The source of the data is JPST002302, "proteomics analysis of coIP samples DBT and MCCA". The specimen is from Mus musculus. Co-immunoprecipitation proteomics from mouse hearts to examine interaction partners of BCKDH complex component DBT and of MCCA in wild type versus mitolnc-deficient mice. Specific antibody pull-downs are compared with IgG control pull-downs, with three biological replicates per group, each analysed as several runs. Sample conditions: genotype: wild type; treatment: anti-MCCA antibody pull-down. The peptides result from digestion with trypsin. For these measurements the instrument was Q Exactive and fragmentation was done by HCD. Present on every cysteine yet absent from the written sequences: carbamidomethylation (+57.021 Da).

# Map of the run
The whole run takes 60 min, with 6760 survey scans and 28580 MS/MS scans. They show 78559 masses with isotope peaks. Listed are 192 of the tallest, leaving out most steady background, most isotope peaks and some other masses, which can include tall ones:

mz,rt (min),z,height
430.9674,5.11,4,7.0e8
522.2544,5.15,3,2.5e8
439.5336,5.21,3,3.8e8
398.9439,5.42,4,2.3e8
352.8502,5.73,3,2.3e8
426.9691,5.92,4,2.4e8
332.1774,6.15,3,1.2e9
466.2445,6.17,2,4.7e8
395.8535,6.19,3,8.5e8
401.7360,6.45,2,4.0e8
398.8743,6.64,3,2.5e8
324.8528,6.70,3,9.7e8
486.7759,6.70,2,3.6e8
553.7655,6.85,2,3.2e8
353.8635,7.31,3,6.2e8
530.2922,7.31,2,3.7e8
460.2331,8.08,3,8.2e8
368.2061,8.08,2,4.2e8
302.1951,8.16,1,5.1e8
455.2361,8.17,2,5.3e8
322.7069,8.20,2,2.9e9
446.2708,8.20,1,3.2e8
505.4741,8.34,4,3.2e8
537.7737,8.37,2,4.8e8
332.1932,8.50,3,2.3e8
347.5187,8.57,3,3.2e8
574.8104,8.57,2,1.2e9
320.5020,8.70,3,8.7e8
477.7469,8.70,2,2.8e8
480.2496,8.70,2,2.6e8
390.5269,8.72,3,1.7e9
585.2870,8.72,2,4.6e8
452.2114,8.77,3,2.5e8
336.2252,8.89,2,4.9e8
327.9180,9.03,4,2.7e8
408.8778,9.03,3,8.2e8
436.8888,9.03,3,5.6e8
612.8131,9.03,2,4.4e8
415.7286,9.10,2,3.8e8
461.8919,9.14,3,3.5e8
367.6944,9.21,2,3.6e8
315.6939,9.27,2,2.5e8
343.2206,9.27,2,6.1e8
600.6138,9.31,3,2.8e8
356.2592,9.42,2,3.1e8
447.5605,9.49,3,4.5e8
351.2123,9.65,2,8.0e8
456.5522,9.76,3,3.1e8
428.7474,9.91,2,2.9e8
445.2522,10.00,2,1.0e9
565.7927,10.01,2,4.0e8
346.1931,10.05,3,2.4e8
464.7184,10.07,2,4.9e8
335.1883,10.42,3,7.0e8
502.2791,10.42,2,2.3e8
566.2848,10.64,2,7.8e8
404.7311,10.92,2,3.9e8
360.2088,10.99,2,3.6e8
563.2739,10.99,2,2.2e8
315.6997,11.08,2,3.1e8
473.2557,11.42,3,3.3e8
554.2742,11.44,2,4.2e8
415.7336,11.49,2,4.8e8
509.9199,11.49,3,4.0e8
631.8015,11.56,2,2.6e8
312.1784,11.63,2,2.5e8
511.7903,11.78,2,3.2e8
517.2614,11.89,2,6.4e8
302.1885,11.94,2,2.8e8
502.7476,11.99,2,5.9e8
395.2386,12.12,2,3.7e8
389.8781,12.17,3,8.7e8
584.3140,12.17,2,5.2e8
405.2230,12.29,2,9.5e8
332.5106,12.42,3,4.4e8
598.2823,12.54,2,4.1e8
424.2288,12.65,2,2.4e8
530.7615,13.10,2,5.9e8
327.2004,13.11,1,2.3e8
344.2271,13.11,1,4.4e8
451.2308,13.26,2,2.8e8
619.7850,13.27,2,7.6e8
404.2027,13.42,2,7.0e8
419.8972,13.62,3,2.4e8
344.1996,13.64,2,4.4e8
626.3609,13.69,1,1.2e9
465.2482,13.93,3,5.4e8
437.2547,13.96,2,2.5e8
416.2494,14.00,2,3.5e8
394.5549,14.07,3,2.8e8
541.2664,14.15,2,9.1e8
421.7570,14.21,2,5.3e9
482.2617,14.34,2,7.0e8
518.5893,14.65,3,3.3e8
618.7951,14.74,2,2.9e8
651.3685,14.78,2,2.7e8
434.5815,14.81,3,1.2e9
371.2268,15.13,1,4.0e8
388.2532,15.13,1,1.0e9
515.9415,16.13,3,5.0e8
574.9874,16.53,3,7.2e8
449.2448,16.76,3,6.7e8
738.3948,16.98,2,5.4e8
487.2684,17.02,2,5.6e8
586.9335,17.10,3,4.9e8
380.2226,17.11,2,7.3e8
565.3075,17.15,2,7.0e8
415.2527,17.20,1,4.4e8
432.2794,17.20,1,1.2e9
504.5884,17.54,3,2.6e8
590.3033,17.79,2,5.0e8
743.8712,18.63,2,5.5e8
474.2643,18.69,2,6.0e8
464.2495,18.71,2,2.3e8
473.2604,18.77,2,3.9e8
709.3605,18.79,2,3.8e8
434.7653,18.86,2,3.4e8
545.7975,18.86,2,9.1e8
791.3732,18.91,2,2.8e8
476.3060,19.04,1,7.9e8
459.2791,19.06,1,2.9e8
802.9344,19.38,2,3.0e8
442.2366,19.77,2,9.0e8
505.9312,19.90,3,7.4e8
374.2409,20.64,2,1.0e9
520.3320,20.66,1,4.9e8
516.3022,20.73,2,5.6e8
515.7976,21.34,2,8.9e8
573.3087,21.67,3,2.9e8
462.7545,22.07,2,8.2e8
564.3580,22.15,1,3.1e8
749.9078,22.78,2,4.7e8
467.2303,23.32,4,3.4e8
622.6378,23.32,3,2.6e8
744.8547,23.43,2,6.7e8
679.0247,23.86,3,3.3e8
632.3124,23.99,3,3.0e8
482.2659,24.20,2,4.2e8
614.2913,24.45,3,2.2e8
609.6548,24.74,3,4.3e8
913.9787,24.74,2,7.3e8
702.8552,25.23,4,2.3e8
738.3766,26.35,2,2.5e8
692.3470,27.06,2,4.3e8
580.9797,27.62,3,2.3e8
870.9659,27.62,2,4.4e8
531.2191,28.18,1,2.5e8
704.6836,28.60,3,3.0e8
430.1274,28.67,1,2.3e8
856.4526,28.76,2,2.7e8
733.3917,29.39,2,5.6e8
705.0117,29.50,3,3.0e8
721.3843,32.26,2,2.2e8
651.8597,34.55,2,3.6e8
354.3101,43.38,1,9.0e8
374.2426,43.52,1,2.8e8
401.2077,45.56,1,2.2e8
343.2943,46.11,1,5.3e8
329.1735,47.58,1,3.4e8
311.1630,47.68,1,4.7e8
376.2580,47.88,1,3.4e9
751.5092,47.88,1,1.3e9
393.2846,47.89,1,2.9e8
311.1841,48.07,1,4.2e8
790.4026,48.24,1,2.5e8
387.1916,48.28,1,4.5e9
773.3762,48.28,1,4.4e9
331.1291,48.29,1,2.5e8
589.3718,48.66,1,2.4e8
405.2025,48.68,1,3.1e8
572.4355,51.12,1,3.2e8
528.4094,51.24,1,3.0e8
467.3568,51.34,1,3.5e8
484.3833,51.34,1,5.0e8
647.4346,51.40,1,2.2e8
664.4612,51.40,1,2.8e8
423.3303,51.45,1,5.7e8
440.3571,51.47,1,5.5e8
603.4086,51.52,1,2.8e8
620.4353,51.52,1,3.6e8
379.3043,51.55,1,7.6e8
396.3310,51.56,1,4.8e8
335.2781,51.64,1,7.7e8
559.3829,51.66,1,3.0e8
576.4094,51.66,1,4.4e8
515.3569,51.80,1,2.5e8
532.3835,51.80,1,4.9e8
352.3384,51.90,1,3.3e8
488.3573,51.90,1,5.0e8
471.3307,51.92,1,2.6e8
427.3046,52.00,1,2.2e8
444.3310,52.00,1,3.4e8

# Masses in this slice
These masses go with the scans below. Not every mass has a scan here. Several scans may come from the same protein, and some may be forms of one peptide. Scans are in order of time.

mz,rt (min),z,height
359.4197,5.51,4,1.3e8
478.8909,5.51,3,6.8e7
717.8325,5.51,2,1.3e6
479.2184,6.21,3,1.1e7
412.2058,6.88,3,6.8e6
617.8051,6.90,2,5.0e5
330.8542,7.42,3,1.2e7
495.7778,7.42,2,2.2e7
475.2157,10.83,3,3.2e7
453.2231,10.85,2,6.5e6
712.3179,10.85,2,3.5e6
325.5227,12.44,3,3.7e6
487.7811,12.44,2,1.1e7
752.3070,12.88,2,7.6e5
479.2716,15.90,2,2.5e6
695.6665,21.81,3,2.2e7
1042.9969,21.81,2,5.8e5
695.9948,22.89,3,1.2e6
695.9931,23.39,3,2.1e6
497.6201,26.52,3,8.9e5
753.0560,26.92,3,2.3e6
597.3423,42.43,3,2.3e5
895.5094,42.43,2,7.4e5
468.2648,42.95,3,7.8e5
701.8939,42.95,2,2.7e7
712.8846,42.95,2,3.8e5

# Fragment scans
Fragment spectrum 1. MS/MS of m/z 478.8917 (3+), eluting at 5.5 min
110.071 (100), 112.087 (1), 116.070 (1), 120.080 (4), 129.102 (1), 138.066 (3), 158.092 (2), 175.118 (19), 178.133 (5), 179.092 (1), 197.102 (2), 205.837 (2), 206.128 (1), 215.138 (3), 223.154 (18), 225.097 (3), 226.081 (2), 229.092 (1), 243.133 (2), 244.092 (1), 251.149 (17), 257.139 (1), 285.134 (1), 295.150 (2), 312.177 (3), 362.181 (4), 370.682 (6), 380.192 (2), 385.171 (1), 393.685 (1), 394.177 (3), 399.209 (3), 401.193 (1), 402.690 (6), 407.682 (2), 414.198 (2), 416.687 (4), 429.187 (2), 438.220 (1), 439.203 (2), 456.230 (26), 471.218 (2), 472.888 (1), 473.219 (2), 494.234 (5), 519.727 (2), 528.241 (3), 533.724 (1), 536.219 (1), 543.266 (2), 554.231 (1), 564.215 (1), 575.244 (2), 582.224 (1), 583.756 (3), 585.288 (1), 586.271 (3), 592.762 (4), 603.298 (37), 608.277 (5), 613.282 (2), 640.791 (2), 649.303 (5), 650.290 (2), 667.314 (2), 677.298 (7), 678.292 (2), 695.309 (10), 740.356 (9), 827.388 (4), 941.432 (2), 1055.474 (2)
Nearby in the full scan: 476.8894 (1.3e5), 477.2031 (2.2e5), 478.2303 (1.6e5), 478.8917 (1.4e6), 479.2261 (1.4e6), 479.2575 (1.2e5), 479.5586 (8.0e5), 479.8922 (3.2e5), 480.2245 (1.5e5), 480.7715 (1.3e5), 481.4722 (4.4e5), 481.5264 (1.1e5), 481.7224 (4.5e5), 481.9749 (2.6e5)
Top hit: HLENNSHFGSHR (almost certain, 99%)
Protein: ATP-dependent RNA helicase A (Dhx9, O70133)
Interpreted peaks:
ion	m/z
y1	175.118
y2	312.177
y3	399.209
y4	456.230
y5	603.298
y6	740.356
y6++	370.682
y7	827.388
y7++	414.198
y8	941.432
y8++	471.218
y9	1055.474
y9++	528.241
y10++	592.762
y11++	649.303
b2	251.149
b3	380.192
b4	494.234
b5	608.277
b6	695.309
b7++	416.687
y1-NH3	158.092
y2-NH3	295.150
y4-H2O	438.220
y4-NH3	439.203
y5-H2O	585.288
y5-NH3	586.271
y9-NH3++	519.727
y10-H2O++	583.756
y11-NH3++	640.791
b3-H2O	362.181
b6-H2O	677.298
b7-H2O++	407.682
a2	223.154
a6	667.314
parent-H2O+++	472.888
parent-NH3+++	473.219
int(SH-CO)	197.102
int(LE-CO)	215.138
int(SH)	225.097
int(EN-H2O)	226.081
int(NN)	229.092
int(LE)	243.133
int(EN)	244.092
int(HF-CO)	257.139
int(HF)	285.134
int(SHFG)	429.187
imm H	110.071
imm R-NH3	112.087
imm F	120.080

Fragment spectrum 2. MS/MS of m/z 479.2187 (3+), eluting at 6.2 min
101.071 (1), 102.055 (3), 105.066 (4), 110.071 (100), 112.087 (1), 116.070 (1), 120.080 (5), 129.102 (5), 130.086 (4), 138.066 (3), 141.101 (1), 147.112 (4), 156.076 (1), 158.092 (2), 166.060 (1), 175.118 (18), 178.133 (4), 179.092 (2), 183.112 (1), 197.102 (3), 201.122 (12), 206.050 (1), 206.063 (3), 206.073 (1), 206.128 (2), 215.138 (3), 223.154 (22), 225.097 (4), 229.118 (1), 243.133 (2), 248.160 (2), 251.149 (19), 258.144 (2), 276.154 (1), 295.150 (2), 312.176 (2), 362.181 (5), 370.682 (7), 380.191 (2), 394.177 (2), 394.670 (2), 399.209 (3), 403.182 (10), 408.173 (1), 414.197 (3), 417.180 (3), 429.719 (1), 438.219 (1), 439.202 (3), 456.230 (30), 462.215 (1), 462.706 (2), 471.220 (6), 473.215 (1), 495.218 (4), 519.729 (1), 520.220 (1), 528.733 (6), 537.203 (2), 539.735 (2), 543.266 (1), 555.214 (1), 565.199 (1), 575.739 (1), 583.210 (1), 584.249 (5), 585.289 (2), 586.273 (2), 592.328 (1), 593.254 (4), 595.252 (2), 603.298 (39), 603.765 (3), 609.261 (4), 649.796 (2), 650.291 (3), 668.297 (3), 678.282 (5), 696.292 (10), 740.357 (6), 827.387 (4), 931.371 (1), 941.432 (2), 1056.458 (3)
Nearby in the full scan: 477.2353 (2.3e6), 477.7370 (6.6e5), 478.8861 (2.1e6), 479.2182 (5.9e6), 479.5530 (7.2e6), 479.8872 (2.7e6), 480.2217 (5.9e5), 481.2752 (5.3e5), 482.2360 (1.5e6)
Compared with scan 1, this peptide measures about 0.98 Da heavier. Shared peaks include scan 1's y4, y5, y6, y6++, y7, y7++, y8 and y8++. Moved by the same mass, divided by the ion's charge: that scan's b4 to 495.218, b5 to 609.261, b6 to 696.292, b7++ to 417.180, y9 to 1056.458.
Top hit: HLEN(deam)NSHFGSHR (almost certain, 99%)
Protein: ATP-dependent RNA helicase A (Dhx9, O70133)
Interpreted peaks:
ion	m/z
y1	175.118
y2	312.176
y3	399.209
y4	456.230
y5	603.298
y6	740.357
y6++	370.682
y7	827.387
y7++	414.197
y8	941.432
y8++	471.220
y9	1056.458
y9++	528.733
y10++	593.254
y11++	649.796
b2	251.149
b3	380.191
b4	495.218
b5	609.261
b6	696.292
b7++	417.180
y1-NH3	158.092
y2-NH3	295.150
y4-H2O	438.219
y4-NH3	439.202
y5-H2O	585.289
y5-NH3	586.273
y8-H2O++	462.215
y8-NH3++	462.706
y9-H2O++	519.729
y9-NH3++	520.220
y10-H2O++	584.249
b3-H2O	362.181
b6-H2O	678.282
b7-H2O++	408.173
a2	223.154
a6	668.297
parent-H2O+++	473.215
int(SH-CO)	197.102
int(LE-CO)	215.138
int(SH)	225.097
int(LE)	243.133
imm E	102.055
imm H	110.071
imm R-NH3	112.087
imm F	120.080

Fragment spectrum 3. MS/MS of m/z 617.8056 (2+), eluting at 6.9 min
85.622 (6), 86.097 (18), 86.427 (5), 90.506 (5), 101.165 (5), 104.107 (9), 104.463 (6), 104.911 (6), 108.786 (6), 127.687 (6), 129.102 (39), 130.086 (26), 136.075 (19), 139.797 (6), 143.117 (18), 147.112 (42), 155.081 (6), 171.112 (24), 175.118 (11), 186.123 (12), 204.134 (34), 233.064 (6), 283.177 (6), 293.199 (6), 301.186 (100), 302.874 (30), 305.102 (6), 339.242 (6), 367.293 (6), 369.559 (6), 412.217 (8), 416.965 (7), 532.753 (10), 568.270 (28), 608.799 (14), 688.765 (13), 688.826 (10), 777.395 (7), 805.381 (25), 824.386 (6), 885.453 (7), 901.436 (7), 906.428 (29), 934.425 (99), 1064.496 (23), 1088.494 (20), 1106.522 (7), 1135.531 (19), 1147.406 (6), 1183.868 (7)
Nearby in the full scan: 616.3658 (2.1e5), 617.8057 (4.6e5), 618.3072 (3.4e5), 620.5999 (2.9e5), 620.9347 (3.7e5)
Top hit: VAYERGEEPGK (almost certain, 99%)
Protein: ATP-dependent RNA helicase A (Dhx9, O70133)
Interpreted peaks:
ion	m/z
y1	147.112
y2	204.134
y3	301.186
y8	901.436
y9	1064.496
y9++	532.753
y10	1135.531
y10++	568.270
b2	171.112
b7	805.381
b8	934.425
b10	1088.494
y1-H2O	129.102
y1-NH3	130.086
y2-H2O	186.123
y3-H2O	283.177
y4-H2O	412.217
a2	143.117
a8	906.428
parent-H2O++	608.799
int(PG)	155.081
imm Y	136.075

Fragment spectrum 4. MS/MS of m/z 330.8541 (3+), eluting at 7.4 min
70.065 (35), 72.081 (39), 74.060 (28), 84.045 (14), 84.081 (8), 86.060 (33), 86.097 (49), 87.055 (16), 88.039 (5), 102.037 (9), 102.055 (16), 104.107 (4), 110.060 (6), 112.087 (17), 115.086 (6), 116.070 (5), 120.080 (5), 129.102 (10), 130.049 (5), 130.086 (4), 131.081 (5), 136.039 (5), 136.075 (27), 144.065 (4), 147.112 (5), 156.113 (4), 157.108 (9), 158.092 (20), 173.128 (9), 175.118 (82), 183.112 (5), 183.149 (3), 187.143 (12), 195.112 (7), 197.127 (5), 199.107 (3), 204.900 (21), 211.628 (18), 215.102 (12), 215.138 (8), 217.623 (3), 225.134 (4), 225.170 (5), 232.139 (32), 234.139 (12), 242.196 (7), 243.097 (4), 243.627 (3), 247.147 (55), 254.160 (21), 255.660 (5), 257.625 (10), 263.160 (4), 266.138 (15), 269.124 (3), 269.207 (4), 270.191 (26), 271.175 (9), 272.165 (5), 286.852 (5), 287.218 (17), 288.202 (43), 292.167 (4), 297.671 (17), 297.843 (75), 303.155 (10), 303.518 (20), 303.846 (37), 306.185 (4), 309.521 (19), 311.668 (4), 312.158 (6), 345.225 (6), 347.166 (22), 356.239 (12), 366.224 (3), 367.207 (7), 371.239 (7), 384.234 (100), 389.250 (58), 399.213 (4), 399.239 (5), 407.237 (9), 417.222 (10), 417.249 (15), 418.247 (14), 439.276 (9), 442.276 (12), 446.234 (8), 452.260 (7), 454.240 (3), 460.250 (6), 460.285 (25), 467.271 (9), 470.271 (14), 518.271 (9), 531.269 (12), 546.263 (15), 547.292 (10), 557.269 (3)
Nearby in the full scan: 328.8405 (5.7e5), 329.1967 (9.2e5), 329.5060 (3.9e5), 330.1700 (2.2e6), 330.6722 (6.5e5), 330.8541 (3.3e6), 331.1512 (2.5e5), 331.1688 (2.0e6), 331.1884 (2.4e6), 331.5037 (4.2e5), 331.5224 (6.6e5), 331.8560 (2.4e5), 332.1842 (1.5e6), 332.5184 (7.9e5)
Top hit: RLNM(ox)ATLR (almost certain, 99%)
Protein: ATP-dependent RNA helicase A (Dhx9, O70133)
Interpreted peaks:
ion	m/z
y1	175.118
y2	288.202
y3	389.250
y4	460.285
b2	270.191
b3	384.234
b4	531.269
b4++	266.138
y1-H2O	157.108
y1-NH3	158.092
y2-NH3	271.175
y3-H2O	371.239
y4-H2O	442.276
b3-H2O	366.224
b3-NH3	367.207
b4-CH4SO	467.271
b4-NH3++	257.625
a2	242.196
a3	356.239
parent-CH4SO+++	309.521
imm T	74.060
imm L/I	86.097
imm N	87.055
imm R-NH3	112.087

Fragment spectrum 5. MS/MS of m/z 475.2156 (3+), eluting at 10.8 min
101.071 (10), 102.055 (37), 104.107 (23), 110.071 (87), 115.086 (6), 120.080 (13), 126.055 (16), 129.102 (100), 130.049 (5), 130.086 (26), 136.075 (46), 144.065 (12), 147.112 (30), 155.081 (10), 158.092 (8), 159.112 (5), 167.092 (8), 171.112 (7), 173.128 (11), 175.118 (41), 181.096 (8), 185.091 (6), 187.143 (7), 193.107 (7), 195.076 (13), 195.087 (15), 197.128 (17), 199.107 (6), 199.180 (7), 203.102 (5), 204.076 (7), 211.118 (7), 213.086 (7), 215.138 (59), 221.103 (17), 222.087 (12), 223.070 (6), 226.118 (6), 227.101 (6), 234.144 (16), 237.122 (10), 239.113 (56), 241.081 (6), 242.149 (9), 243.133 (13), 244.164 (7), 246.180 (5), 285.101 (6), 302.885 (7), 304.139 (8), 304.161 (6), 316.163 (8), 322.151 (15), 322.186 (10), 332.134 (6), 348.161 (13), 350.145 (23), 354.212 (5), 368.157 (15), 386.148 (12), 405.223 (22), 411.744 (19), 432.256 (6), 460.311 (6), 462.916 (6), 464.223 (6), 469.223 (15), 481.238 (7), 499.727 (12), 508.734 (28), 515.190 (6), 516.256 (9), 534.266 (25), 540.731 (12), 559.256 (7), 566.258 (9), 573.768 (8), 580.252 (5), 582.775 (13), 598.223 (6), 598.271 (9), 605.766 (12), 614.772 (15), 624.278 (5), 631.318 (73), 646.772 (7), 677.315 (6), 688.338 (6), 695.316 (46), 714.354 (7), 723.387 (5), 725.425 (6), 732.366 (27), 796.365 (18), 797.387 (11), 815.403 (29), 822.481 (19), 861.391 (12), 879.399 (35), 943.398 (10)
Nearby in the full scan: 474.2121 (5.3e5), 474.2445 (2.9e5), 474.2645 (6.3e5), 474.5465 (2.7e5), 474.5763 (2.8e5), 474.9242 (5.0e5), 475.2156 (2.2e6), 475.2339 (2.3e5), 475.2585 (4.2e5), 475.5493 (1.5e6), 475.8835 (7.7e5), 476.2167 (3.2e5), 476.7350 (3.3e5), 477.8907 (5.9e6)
Top hit: LETHM(ox)TPEM(ox)FR (almost certain, 99%)
Protein: ATP-dependent RNA helicase A (Dhx9, O70133)
Interpreted peaks:
ion	m/z
y1	175.118
y2	322.186
y3	469.223
y5	695.316
y5++	348.161
y6	796.365
y7	943.398
y8++	540.731
b2	243.133
b4	481.238
y1-NH3	158.092
y3-CH4SO	405.223
y4-CH4SO	534.266
y4-H2O	580.252
y5-CH4SO	631.318
y5-CH4SO++	316.163
y6-CH4SO	732.366
y7-CH4SO	879.399
y8-CH4SO++	508.734
y10-H2O++	646.772
a2	215.138
int(ETH-H2O)	350.145
int(ETH)	368.157
int(THM(ox))	386.148
int(ETHM(ox))	515.190
imm E	102.055
imm H	110.071
imm F	120.080

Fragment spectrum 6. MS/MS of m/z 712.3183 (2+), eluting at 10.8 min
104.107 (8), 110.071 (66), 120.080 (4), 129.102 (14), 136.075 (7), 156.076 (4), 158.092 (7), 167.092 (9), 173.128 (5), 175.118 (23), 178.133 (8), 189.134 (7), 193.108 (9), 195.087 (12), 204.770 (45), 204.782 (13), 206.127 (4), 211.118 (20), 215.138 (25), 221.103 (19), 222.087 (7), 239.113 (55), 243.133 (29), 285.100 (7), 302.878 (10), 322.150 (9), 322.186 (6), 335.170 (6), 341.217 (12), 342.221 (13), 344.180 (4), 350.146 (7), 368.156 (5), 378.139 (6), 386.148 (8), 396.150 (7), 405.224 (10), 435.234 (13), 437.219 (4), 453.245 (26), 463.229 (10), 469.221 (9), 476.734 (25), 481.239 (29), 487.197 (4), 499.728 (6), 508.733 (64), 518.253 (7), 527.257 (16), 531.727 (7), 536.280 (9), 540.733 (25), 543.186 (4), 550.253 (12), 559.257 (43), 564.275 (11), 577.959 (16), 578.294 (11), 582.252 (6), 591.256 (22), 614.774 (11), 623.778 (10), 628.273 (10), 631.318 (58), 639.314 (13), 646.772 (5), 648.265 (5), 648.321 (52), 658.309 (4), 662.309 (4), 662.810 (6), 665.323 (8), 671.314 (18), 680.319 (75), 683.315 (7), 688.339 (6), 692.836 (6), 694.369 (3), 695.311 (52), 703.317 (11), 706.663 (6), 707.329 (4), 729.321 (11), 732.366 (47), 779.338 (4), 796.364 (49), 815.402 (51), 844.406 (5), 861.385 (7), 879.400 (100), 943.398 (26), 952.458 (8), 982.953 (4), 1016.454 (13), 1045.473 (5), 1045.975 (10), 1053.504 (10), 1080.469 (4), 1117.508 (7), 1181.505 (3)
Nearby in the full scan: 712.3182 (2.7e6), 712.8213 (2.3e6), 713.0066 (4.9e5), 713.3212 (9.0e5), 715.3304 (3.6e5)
Same neutral mass as scan 5, at another charge and at about the same time. Recurring here: scan 5's b4, y1, y2, y3, y5, y6, y7 and y8++.
Top hit: LETHM(ox)TPEM(ox)FR (almost certain, 99%)
Protein: ATP-dependent RNA helicase A (Dhx9, O70133)
Interpreted peaks:
ion	m/z
y1	175.118
y2	322.186
y3	469.221
y5	695.311
y6	796.364
y7	943.398
y8++	540.733
y9	1181.505
y9++	591.256
b2	243.133
b3	344.180
b4	481.239
b5	628.273
b6	729.321
y1-NH3	158.092
y3-CH4SO	405.224
y5-CH4SO	631.318
y6-CH4SO	732.366
y6-NH3	779.338
y7-CH4SO	879.400
y8-CH4SO	1016.454
y8-CH4SO++	508.733
y8-H2O++	531.727
y9-CH4SO	1117.508
y9-CH4SO++	559.257
y9-H2O++	582.252
y10-H2O++	646.772
b4-H2O	463.229
b5-CH4SO	564.275
b6-CH4SO	665.323
a2	215.138
a4	453.245
parent-CH4SO++	680.319
parent-H2O++	703.317
int(ETH-H2O)	350.146
int(ETH)	368.156
int(THM(ox))	386.148
int(THM(ox)T)	487.197
imm H	110.071
imm F	120.080

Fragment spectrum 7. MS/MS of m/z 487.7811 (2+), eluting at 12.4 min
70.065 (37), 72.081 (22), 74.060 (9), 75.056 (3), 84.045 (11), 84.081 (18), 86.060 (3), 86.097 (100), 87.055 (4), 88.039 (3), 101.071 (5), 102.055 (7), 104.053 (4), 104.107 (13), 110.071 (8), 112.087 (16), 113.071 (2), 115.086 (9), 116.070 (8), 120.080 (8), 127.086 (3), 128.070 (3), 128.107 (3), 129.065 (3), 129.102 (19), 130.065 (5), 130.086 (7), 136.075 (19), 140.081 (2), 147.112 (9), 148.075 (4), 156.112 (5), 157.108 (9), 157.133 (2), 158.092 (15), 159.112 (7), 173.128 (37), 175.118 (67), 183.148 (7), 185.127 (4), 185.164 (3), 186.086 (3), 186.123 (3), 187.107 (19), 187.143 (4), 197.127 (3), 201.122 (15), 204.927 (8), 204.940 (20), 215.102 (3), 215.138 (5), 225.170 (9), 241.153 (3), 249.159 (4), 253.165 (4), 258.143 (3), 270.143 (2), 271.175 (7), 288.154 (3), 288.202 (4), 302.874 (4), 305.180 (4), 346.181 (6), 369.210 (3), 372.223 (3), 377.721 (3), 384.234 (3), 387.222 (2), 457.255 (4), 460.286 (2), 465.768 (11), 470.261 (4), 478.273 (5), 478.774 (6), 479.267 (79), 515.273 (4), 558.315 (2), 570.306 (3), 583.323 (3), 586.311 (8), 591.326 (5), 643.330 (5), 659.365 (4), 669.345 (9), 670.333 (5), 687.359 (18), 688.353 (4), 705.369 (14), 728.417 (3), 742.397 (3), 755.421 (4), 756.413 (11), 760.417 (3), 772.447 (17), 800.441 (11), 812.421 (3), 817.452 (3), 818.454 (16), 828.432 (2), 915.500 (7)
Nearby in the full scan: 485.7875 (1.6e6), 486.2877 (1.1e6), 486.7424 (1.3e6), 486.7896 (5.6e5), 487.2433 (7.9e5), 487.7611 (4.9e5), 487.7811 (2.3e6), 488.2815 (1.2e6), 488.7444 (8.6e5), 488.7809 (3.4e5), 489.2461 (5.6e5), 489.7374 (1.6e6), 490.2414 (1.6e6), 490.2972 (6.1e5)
Relative to scan 4, this peptide measures about 15.99 Da lighter. Recurring here: that scan's b3, y1, y2 and y4. Moved by the same mass, divided by the ion's charge: that scan's b4 to 515.273, b4++ to 258.143.
Top hit: RLNMATLR (almost certain, 99%)
Protein: ATP-dependent RNA helicase A (Dhx9, O70133)
Interpreted peaks:
ion	m/z
y1	175.118
y2	288.202
y4	460.286
y5	591.326
y6	705.369
y7	818.454
b3	384.234
b4	515.273
b4++	258.143
b5	586.311
b6	687.359
b7	800.441
y1-H2O	157.108
y1-NH3	158.092
y2-NH3	271.175
y3-NH3	372.223
b2-NH3	253.165
b6-H2O	669.345
b6-NH3	670.333
a5	558.315
a6	659.365
a7	772.447
parent-H2O++	478.774
parent-NH3++	479.267
int(TL-CO)	187.143
int(TL-H2O)	197.127
int(TL)	215.138
imm T	74.060
imm L/I	86.097
imm N	87.055
imm M	104.053
imm R-NH3	112.087

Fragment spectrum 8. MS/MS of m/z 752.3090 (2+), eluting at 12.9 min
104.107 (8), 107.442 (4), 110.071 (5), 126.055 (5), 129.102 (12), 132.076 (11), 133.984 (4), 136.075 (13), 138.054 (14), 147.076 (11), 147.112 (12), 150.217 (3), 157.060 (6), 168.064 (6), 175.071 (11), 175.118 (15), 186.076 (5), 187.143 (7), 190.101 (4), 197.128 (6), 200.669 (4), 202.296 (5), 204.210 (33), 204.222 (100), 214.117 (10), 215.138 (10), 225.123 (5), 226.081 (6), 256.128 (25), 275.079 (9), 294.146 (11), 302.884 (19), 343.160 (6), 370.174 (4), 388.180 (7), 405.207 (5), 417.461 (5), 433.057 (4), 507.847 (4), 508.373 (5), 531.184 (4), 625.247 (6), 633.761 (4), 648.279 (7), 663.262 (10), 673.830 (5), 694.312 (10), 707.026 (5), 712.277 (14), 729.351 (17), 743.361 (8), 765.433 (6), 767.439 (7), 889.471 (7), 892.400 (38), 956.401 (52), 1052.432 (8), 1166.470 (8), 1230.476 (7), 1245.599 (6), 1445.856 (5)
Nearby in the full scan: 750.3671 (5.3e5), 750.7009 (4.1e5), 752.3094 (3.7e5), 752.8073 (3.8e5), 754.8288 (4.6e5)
Top hit: SSVNCPFSSQ(deam)DM(ox)K (highly likely, 95%)
Protein: ATP-dependent RNA helicase A (Dhx9, O70133)
Interpreted peaks:
ion	m/z
y1	147.112
y2	294.146
y5	625.247
y6	712.277
y8	956.401
y10	1230.476
b2	175.071
b4	388.180
y1-H2O	129.102
y6-CH4SO	648.279
y8-CH4SO	892.400
y9-CH4SO	1052.432
y10-CH4SO	1166.470
b2-H2O	157.060
b3-H2O	256.128
b4-H2O	370.174
b5-NH3	531.184
a2	147.076
int(PFSSQ(deam)D)	663.262

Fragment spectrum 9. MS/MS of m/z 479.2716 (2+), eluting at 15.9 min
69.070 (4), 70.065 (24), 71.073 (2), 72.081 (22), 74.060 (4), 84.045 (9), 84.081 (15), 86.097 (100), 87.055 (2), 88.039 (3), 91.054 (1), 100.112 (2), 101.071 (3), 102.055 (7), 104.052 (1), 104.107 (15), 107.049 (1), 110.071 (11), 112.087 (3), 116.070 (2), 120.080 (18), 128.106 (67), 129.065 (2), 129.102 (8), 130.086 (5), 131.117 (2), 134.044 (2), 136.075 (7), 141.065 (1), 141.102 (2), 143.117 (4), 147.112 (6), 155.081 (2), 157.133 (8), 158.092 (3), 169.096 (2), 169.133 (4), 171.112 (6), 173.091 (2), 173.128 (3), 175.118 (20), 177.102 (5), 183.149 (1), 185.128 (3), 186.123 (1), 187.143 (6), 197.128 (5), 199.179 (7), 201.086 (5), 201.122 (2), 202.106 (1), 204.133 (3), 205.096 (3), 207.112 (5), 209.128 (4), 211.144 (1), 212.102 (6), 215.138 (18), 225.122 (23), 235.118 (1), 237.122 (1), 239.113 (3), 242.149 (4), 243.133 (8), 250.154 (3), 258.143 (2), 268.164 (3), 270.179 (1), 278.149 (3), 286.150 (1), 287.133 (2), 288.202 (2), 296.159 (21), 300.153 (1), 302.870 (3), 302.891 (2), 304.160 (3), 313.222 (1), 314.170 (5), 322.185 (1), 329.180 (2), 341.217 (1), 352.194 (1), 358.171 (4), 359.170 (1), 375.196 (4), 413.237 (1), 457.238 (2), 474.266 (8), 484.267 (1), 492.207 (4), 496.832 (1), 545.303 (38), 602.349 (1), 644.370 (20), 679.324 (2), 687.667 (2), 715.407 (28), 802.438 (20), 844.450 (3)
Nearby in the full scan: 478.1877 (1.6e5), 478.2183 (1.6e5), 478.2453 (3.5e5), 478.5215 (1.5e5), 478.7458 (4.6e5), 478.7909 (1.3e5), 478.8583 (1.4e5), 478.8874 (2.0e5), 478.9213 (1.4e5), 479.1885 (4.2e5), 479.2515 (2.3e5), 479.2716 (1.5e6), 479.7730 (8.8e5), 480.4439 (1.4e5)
Top hit: (ac)-ISAVAVAER (highly likely, 90%)
Protein: ATP-dependent RNA helicase A (Dhx9, O70133)
Interpreted peaks:
ion	m/z
y1	175.118
y2	304.160
y3	375.196
y4	474.266
y5	545.303
y6	644.370
y7	715.407
y8	802.438
b2	243.133
b3	314.170
b4	413.237
y1-NH3	158.092
y2-H2O	286.150
y2-NH3	287.133
y3-NH3	358.171
y4-NH3	457.238
b2-H2O	225.122
b3-H2O	296.159
a1	128.106
a2	215.138
int(AV-CO)	143.117
int(AV)	171.112
int(AE-CO)	173.091
int(AE)	201.086
int(AVA)	242.149
int(SAV)	258.143
int(VAV)	270.179
int(VAE)	300.153
int(SAVA)	329.180
int(AVAV)	341.217
imm V	72.081
imm E-H2O	84.045
imm L/I	86.097
imm E	102.055
imm R-NH3	112.087

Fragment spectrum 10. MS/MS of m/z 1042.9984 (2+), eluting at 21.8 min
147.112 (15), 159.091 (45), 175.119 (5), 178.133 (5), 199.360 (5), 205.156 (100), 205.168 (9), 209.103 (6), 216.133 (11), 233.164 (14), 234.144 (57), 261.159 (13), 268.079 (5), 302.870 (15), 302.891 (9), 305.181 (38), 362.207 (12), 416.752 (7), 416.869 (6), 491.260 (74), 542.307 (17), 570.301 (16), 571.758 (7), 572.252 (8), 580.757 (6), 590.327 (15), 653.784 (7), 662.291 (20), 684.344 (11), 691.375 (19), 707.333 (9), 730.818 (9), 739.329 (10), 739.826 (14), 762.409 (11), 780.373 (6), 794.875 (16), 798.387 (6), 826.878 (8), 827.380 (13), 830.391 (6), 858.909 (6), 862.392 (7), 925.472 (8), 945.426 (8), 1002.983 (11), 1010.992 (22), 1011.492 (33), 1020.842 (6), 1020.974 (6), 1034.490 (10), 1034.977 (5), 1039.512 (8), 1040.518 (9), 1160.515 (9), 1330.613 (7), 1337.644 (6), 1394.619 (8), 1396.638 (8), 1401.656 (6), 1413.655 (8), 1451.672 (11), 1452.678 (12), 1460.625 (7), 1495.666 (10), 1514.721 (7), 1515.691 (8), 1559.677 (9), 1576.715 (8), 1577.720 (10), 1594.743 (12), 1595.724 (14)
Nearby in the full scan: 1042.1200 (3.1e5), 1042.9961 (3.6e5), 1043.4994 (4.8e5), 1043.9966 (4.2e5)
Top hit: LFTAHNNM(ox)TNYATVWASK (almost certain, 99%)
Protein: ATP-dependent RNA helicase A (Dhx9, O70133)
Interpreted peaks:
ion	m/z
y1	147.112
y2	234.144
y3	305.181
y4	491.260
y5	590.327
y6	691.375
y7	762.409
y8	925.472
y9	1039.512
y12	1401.656
y13	1515.691
y14++	826.878
y15++	862.392
b2	261.159
b3	362.207
b5	570.301
b6	684.344
b7	798.387
b8	945.426
b10	1160.515
b10++	580.757
b11++	662.291
b12	1394.619
b13	1495.666
b14	1594.743
y2-H2O	216.133
y12-CH4SO	1337.644
y14-CH4SO++	794.875
y15-CH4SO++	830.391
b7-H2O	780.373
b10-H2O++	571.758
b10-NH3++	572.252
b11-NH3++	653.784
b12-CH4SO	1330.613
b13-H2O++	739.329
b13-NH3++	739.826
b14-H2O	1576.715
b14-NH3	1577.720
a2	233.164
a5	542.307
parent-CH4SO++	1010.992
parent-NH3++	1034.490
int(AH)	209.103
imm W	159.091
y14++ 13C	827.380
parent-CH4SO++ 13C	1011.492
y9 13C	1040.518

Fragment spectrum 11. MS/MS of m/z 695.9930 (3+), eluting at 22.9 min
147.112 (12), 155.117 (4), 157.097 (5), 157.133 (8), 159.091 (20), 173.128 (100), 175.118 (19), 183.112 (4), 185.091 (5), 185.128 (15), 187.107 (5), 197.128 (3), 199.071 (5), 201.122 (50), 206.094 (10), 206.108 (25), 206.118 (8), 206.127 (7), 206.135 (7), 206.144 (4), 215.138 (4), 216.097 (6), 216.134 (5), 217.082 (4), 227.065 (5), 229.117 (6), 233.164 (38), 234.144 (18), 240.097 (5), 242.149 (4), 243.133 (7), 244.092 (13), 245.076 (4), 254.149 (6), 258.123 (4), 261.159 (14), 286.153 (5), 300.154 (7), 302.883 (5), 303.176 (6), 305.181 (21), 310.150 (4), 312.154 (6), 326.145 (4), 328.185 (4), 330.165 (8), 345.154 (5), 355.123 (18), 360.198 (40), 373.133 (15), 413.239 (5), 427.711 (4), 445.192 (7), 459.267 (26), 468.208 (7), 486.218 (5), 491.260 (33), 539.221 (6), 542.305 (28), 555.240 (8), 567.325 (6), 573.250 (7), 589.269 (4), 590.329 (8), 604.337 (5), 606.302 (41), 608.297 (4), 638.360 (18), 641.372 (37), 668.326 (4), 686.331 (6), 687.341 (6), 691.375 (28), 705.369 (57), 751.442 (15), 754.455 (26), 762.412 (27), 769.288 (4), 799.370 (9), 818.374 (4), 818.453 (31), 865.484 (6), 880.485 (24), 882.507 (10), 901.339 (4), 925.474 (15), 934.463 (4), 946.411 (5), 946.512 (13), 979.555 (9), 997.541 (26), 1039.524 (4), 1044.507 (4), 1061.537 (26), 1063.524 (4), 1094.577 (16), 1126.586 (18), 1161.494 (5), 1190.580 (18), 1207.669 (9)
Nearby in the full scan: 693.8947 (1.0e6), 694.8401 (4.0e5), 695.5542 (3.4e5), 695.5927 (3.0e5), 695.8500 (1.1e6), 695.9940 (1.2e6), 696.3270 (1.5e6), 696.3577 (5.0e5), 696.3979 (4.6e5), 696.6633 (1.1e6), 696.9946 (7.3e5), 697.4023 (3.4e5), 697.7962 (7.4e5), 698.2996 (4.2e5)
Relative to scan 10, this peptide measures about 0.97 Da heavier. The peaks in common include that scan's y2, y3, y4, y5, y6, y7, y8 and y9. Shifted by that mass: scan 10's b7 to 799.370, b8 to 946.411, b10 to 1161.494.
Top hit: LFTAHNN(deam)M(ox)TNYATVWASK (about even, 55%); else LFTAHN(deam)NM(ox)TNYATVWASK (about even, 45%)
The peaks do not settle the modification site.
Protein: ATP-dependent RNA helicase A (Dhx9, O70133)
Interpreted peaks (first sequence):
ion	m/z
y1	147.112
y2	234.144
y3	305.181
y4	491.260
y5	590.329
y6	691.375
y7	762.412
y8	925.474
y9	1039.524
b2	261.159
b7	799.370
b8	946.411
b10	1161.494
y2-H2O	216.134
a2	233.164
int(TAH)	310.150
int(WAS)	345.154
imm W	159.091

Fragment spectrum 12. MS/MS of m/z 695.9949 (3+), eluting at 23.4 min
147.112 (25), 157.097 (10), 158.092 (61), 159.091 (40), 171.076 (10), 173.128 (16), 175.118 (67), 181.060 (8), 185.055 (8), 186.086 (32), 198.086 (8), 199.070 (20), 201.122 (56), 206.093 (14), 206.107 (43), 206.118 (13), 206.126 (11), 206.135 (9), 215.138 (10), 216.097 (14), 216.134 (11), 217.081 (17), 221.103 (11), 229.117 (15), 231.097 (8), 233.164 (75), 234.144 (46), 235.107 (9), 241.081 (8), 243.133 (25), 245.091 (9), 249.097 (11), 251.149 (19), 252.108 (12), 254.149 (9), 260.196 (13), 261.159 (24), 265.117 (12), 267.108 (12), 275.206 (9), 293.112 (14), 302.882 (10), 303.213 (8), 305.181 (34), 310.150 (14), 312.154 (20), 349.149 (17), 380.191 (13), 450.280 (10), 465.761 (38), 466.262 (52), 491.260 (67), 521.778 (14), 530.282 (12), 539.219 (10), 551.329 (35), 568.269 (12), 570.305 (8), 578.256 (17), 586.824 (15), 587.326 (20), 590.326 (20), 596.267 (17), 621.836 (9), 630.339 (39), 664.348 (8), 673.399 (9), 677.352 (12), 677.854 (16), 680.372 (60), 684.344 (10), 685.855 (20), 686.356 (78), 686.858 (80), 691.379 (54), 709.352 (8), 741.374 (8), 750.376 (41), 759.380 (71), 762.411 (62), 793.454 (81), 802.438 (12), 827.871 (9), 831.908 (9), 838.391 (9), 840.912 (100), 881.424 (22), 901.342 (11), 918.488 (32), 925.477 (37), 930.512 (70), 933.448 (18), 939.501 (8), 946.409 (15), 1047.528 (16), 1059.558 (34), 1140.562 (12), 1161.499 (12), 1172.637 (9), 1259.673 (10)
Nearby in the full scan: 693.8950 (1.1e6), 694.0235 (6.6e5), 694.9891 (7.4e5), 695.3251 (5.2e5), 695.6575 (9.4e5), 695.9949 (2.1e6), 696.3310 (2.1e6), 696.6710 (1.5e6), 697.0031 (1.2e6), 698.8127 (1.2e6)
Compared with scan 10, the neutral mass is about 0.98 Da heavier. Recurring here: scan 10's y1, y2, y3, y4, y5, y6, y7 and y8. Moved by the same mass: scan 10's b8 to 946.409, b10 to 1161.499.
Top hit: LFTAHNN(deam)M(ox)TNYATVWASK (highly likely, 85%); else LFTAHN(deam)NM(ox)TNYATVWASK (less likely, 10%)
The peaks do not settle the modification site.
Protein: ATP-dependent RNA helicase A (Dhx9, O70133)
Interpreted peaks (first sequence):
ion	m/z
y1	147.112
y2	234.144
y3	305.181
y4	491.260
y5	590.326
y6	691.379
y7	762.411
y8	925.477
y10	1140.562
b2	261.159
b5	570.305
b6	684.344
b8	946.409
b10	1161.499
y2-H2O	216.134
a2	233.164
int(TAH)	310.150
int(NYA)	349.149
imm W	159.091

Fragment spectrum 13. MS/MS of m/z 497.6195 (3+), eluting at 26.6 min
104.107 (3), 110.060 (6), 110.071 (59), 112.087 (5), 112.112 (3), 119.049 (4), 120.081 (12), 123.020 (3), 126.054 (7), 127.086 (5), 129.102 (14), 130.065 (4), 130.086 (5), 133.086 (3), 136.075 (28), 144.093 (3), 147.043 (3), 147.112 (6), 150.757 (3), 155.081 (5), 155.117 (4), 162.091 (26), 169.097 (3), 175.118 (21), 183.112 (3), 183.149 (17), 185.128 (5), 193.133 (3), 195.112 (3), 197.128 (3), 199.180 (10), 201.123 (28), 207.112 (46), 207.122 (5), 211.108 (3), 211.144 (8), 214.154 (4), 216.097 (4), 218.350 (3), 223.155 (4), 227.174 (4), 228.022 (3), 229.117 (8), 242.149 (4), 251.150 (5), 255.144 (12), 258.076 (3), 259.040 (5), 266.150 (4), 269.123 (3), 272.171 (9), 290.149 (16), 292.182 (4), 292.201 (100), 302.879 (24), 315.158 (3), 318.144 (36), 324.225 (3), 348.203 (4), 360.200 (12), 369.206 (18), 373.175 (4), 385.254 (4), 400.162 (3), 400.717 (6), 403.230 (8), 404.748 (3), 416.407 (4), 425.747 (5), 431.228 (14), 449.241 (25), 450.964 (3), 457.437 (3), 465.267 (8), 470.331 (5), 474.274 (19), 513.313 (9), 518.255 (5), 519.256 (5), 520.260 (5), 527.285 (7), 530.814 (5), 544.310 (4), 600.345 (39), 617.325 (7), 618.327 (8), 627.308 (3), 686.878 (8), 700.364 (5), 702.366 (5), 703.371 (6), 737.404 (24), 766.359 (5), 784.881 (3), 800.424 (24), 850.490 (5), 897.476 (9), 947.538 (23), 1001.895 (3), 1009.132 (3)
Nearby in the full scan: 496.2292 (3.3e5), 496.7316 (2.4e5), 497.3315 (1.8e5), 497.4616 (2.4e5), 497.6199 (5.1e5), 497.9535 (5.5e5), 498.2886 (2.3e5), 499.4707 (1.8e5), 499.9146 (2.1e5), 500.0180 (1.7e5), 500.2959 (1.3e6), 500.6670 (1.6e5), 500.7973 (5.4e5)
Top hit: (+26)-YQILPLHSQIPR (highly likely, 85%)
Protein: ATP-dependent RNA helicase A (Dhx9, O70133)
Interpreted peaks:
ion	m/z
y1	175.118
y2	272.171
y3	385.254
y3++	193.133
y4	513.313
y5	600.345
y6	737.404
y6++	369.206
y7	850.490
y7++	425.747
y8	947.538
y8++	474.274
y9++	530.814
b2	318.144
b3	431.228
b4	544.310
y2-NH3	255.144
y6-H2O++	360.200
y8-H2O++	465.267
b4-NH3	527.285
a1	162.091
a2	290.149
a3	403.230
int(LP-CO)	183.149
int(IL-CO)	199.180
int(LP)	211.144
int(QI-CO)	214.154
int(SQ)	216.097
int(LH-CO)	223.155
int(IL)	227.174
int(QI)	242.149
int(LH)	251.150
int(ILP)	324.225
int(PLH)	348.203
imm H	110.071
imm R-NH3	112.087
imm Y	136.075

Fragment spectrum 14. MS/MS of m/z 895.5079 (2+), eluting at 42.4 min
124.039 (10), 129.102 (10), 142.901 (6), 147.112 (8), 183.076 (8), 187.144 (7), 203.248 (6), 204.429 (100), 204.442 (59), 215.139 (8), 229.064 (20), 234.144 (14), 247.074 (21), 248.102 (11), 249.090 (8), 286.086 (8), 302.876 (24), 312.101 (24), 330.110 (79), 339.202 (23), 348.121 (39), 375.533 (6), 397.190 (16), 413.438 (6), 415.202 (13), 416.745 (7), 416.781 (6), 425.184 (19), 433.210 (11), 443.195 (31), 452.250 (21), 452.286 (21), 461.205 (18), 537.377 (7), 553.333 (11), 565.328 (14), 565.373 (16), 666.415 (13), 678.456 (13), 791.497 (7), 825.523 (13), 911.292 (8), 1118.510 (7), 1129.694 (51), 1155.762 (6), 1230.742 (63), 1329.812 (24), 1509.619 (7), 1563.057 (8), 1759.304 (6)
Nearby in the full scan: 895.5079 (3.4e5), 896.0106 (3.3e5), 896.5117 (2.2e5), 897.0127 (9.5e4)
Top hit: (ac)-GM(ox)TLVTPLQLLLFASK (highly likely, 85%)
Protein: ATP-dependent RNA helicase A (Dhx9, O70133)
Interpreted peaks:
ion	m/z
y1	147.112
y2	234.144
y4	452.250
y5	565.328
y7	791.497
y10	1129.694
y11	1230.742
y12	1329.812
b2	247.074
b3	348.121
b4	461.205
y1-H2O	129.102
b2-CH4SO	183.076
b2-H2O	229.064
b3-H2O	330.110
b4-H2O	443.195
a4	433.210
int(TL-CO)	187.144
int(TL)	215.139
int(M(ox)T)	249.090
int(PLQ)	339.202
int(PLQL)	452.286
int(PLQLL)	565.373
int(PLQLLL)	678.456

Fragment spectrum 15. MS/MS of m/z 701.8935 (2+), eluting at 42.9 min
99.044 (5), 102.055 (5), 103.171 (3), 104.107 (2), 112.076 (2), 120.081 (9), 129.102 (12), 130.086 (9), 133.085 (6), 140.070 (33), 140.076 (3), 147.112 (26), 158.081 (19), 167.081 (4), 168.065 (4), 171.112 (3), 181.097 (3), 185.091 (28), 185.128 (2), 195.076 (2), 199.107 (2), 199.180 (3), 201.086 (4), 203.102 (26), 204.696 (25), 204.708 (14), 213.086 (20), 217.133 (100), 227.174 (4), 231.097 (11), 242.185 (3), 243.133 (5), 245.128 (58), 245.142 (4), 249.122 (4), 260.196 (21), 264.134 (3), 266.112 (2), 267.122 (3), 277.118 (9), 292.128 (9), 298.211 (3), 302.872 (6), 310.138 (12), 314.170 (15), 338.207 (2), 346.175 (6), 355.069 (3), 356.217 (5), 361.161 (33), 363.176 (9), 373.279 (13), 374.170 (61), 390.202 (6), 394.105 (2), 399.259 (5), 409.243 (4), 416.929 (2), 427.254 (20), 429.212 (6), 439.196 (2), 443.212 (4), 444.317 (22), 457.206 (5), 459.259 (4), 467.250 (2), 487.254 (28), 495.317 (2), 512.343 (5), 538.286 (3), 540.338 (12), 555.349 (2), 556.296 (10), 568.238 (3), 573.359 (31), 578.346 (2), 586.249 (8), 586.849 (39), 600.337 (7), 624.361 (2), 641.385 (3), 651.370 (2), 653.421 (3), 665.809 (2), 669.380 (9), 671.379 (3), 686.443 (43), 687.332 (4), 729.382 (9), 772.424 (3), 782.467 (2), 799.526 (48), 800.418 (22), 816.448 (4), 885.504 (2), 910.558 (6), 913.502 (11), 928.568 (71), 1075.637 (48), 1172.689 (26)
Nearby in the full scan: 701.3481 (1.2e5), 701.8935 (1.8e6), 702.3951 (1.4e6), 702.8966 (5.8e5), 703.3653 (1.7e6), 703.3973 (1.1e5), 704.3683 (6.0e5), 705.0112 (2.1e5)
Top hit: ETPFELIEALLK (almost certain, 99%)
Protein: ATP-dependent RNA helicase A (Dhx9, O70133)
Interpreted peaks:
ion	m/z
y1	147.112
y2	260.196
y3	373.279
y4	444.317
y5	573.359
y6	686.443
y7	799.526
y8	928.568
y9	1075.637
y10	1172.689
y10++	586.849
b2	231.097
y1-H2O	129.102
y1-NH3	130.086
y2-H2O	242.185
y5-H2O	555.349
y8-H2O	910.558
b2-H2O	213.086
b3-H2O	310.138
b4-H2O	457.206
b5-H2O	586.249
a1	102.055
a2	203.102
int(TP-CO)	171.112
int(TP-H2O)	181.097
int(AL)	185.128
int(TP)	199.107
int(LI-CO)	199.180
int(EA)	201.086
int(PF-CO)	217.133
int(LI)	227.174
int(EL)	243.133
int(PF)	245.128
int(FE-CO)	249.122
int(FE)	277.118
int(ALL)	298.211
int(IEA)	314.170
int(ELI-H2O)	338.207
int(TPF)	346.175
int(ELI)	356.217
int(PFE)	374.170
int(FEL)	390.202
int(LIEA)	427.254
int(PFEL)	487.254
int(PFELI)	600.337
int(PFELIE)	729.382
imm F	120.081

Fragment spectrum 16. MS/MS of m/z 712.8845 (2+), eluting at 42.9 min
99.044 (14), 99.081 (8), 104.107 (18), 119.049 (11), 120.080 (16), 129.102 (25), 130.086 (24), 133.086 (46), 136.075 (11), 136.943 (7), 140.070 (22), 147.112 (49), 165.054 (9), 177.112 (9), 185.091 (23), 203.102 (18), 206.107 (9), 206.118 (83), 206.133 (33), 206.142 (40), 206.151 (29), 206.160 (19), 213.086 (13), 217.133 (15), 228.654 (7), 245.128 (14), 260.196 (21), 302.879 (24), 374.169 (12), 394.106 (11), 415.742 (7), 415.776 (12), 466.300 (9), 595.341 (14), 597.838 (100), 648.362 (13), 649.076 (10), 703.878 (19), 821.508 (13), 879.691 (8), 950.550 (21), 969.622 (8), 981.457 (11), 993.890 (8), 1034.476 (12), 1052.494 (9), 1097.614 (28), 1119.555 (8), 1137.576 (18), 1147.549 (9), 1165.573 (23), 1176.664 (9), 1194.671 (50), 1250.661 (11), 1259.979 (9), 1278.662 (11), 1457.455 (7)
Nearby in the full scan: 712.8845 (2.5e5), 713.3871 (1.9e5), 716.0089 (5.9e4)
Compared with scan 15, this peptide measures about 21.98 Da heavier. Recurring here: scan 15's y1 and y2. Shifted by that mass: that scan's y5 to 595.341, y7 to 821.508, y8 to 950.550, y9 to 1097.614, y10 to 1194.671.
Top hit: ETPFELIEALLK, carrying a sodium ion in place of a proton (+21.982 Da) at an undetermined site (highly likely, 90%)
Protein: ATP-dependent RNA helicase A (Dhx9, O70133)
Interpreted peaks:
ion	m/z
y1	147.112
y2	260.196
y5	595.341
y7	821.508
y8	950.550
y9	1097.614
y10	1194.671
y10++	597.838
y11++	648.362
b8	981.457
b9	1052.494
b10	1165.573
b11	1278.662
y1-H2O	129.102
y1-NH3	130.086
y10-H2O	1176.664
b2-H2O	213.086
b9-H2O	1034.476
a2	203.102
a10	1137.576
a11	1250.661
parent-H2O++	703.878
int(PF-CO)	217.133
int(PF)	245.128
int(PFE)	374.169
imm F	120.080

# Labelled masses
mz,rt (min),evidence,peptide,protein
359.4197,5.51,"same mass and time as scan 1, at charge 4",HLENNSHFGSHR,Dhx9
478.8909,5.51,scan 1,HLENNSHFGSHR,Dhx9
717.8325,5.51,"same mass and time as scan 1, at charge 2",HLENNSHFGSHR,Dhx9
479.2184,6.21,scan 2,HLEN(deam)NSHFGSHR,Dhx9
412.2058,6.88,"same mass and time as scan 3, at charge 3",VAYERGEEPGK,Dhx9
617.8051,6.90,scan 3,VAYERGEEPGK,Dhx9
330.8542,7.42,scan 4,RLNM(ox)ATLR,Dhx9
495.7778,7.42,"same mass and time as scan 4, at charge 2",RLNM(ox)ATLR,Dhx9
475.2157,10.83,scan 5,LETHM(ox)TPEM(ox)FR,Dhx9
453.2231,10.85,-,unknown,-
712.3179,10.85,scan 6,LETHM(ox)TPEM(ox)FR,Dhx9
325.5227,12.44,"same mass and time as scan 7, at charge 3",RLNMATLR,Dhx9
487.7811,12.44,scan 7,RLNMATLR,Dhx9
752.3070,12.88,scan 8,SSVNCPFSSQ(deam)DM(ox)K,Dhx9
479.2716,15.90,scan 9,(ac)-ISAVAVAER,Dhx9
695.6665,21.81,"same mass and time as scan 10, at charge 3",LFTAHNNM(ox)TNYATVWASK,Dhx9
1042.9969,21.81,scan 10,LFTAHNNM(ox)TNYATVWASK,Dhx9
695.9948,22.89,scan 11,LFTAHNN(deam)M(ox)TNYATVWASK (site uncertain),Dhx9
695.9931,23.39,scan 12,LFTAHNN(deam)M(ox)TNYATVWASK (site uncertain),Dhx9
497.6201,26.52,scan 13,(+26)-YQILPLHSQIPR,Dhx9
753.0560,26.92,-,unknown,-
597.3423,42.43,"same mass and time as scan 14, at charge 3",(ac)-GM(ox)TLVTPLQLLLFASK,Dhx9
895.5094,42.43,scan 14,(ac)-GM(ox)TLVTPLQLLLFASK,Dhx9
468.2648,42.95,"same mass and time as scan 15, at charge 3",ETPFELIEALLK,Dhx9
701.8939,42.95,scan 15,ETPFELIEALLK,Dhx9
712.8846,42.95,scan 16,ETPFELIEALLK with a sodium ion in place of a proton (+21.982 Da) (unlocalised),Dhx9

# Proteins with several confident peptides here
- Scans 1, 2, 3, 4, 5, 6, 7, 8, 9, 10, 11, 12, 13, 14, 15 and 16: 10 peptides of ATP-dependent RNA helicase A (Dhx9, O70133). These scans cover residues 450-469, 633-644, 671-694, 740-757, 787-797, 946-953, 1027-1039 and 1060-1075 of its 1380 residues.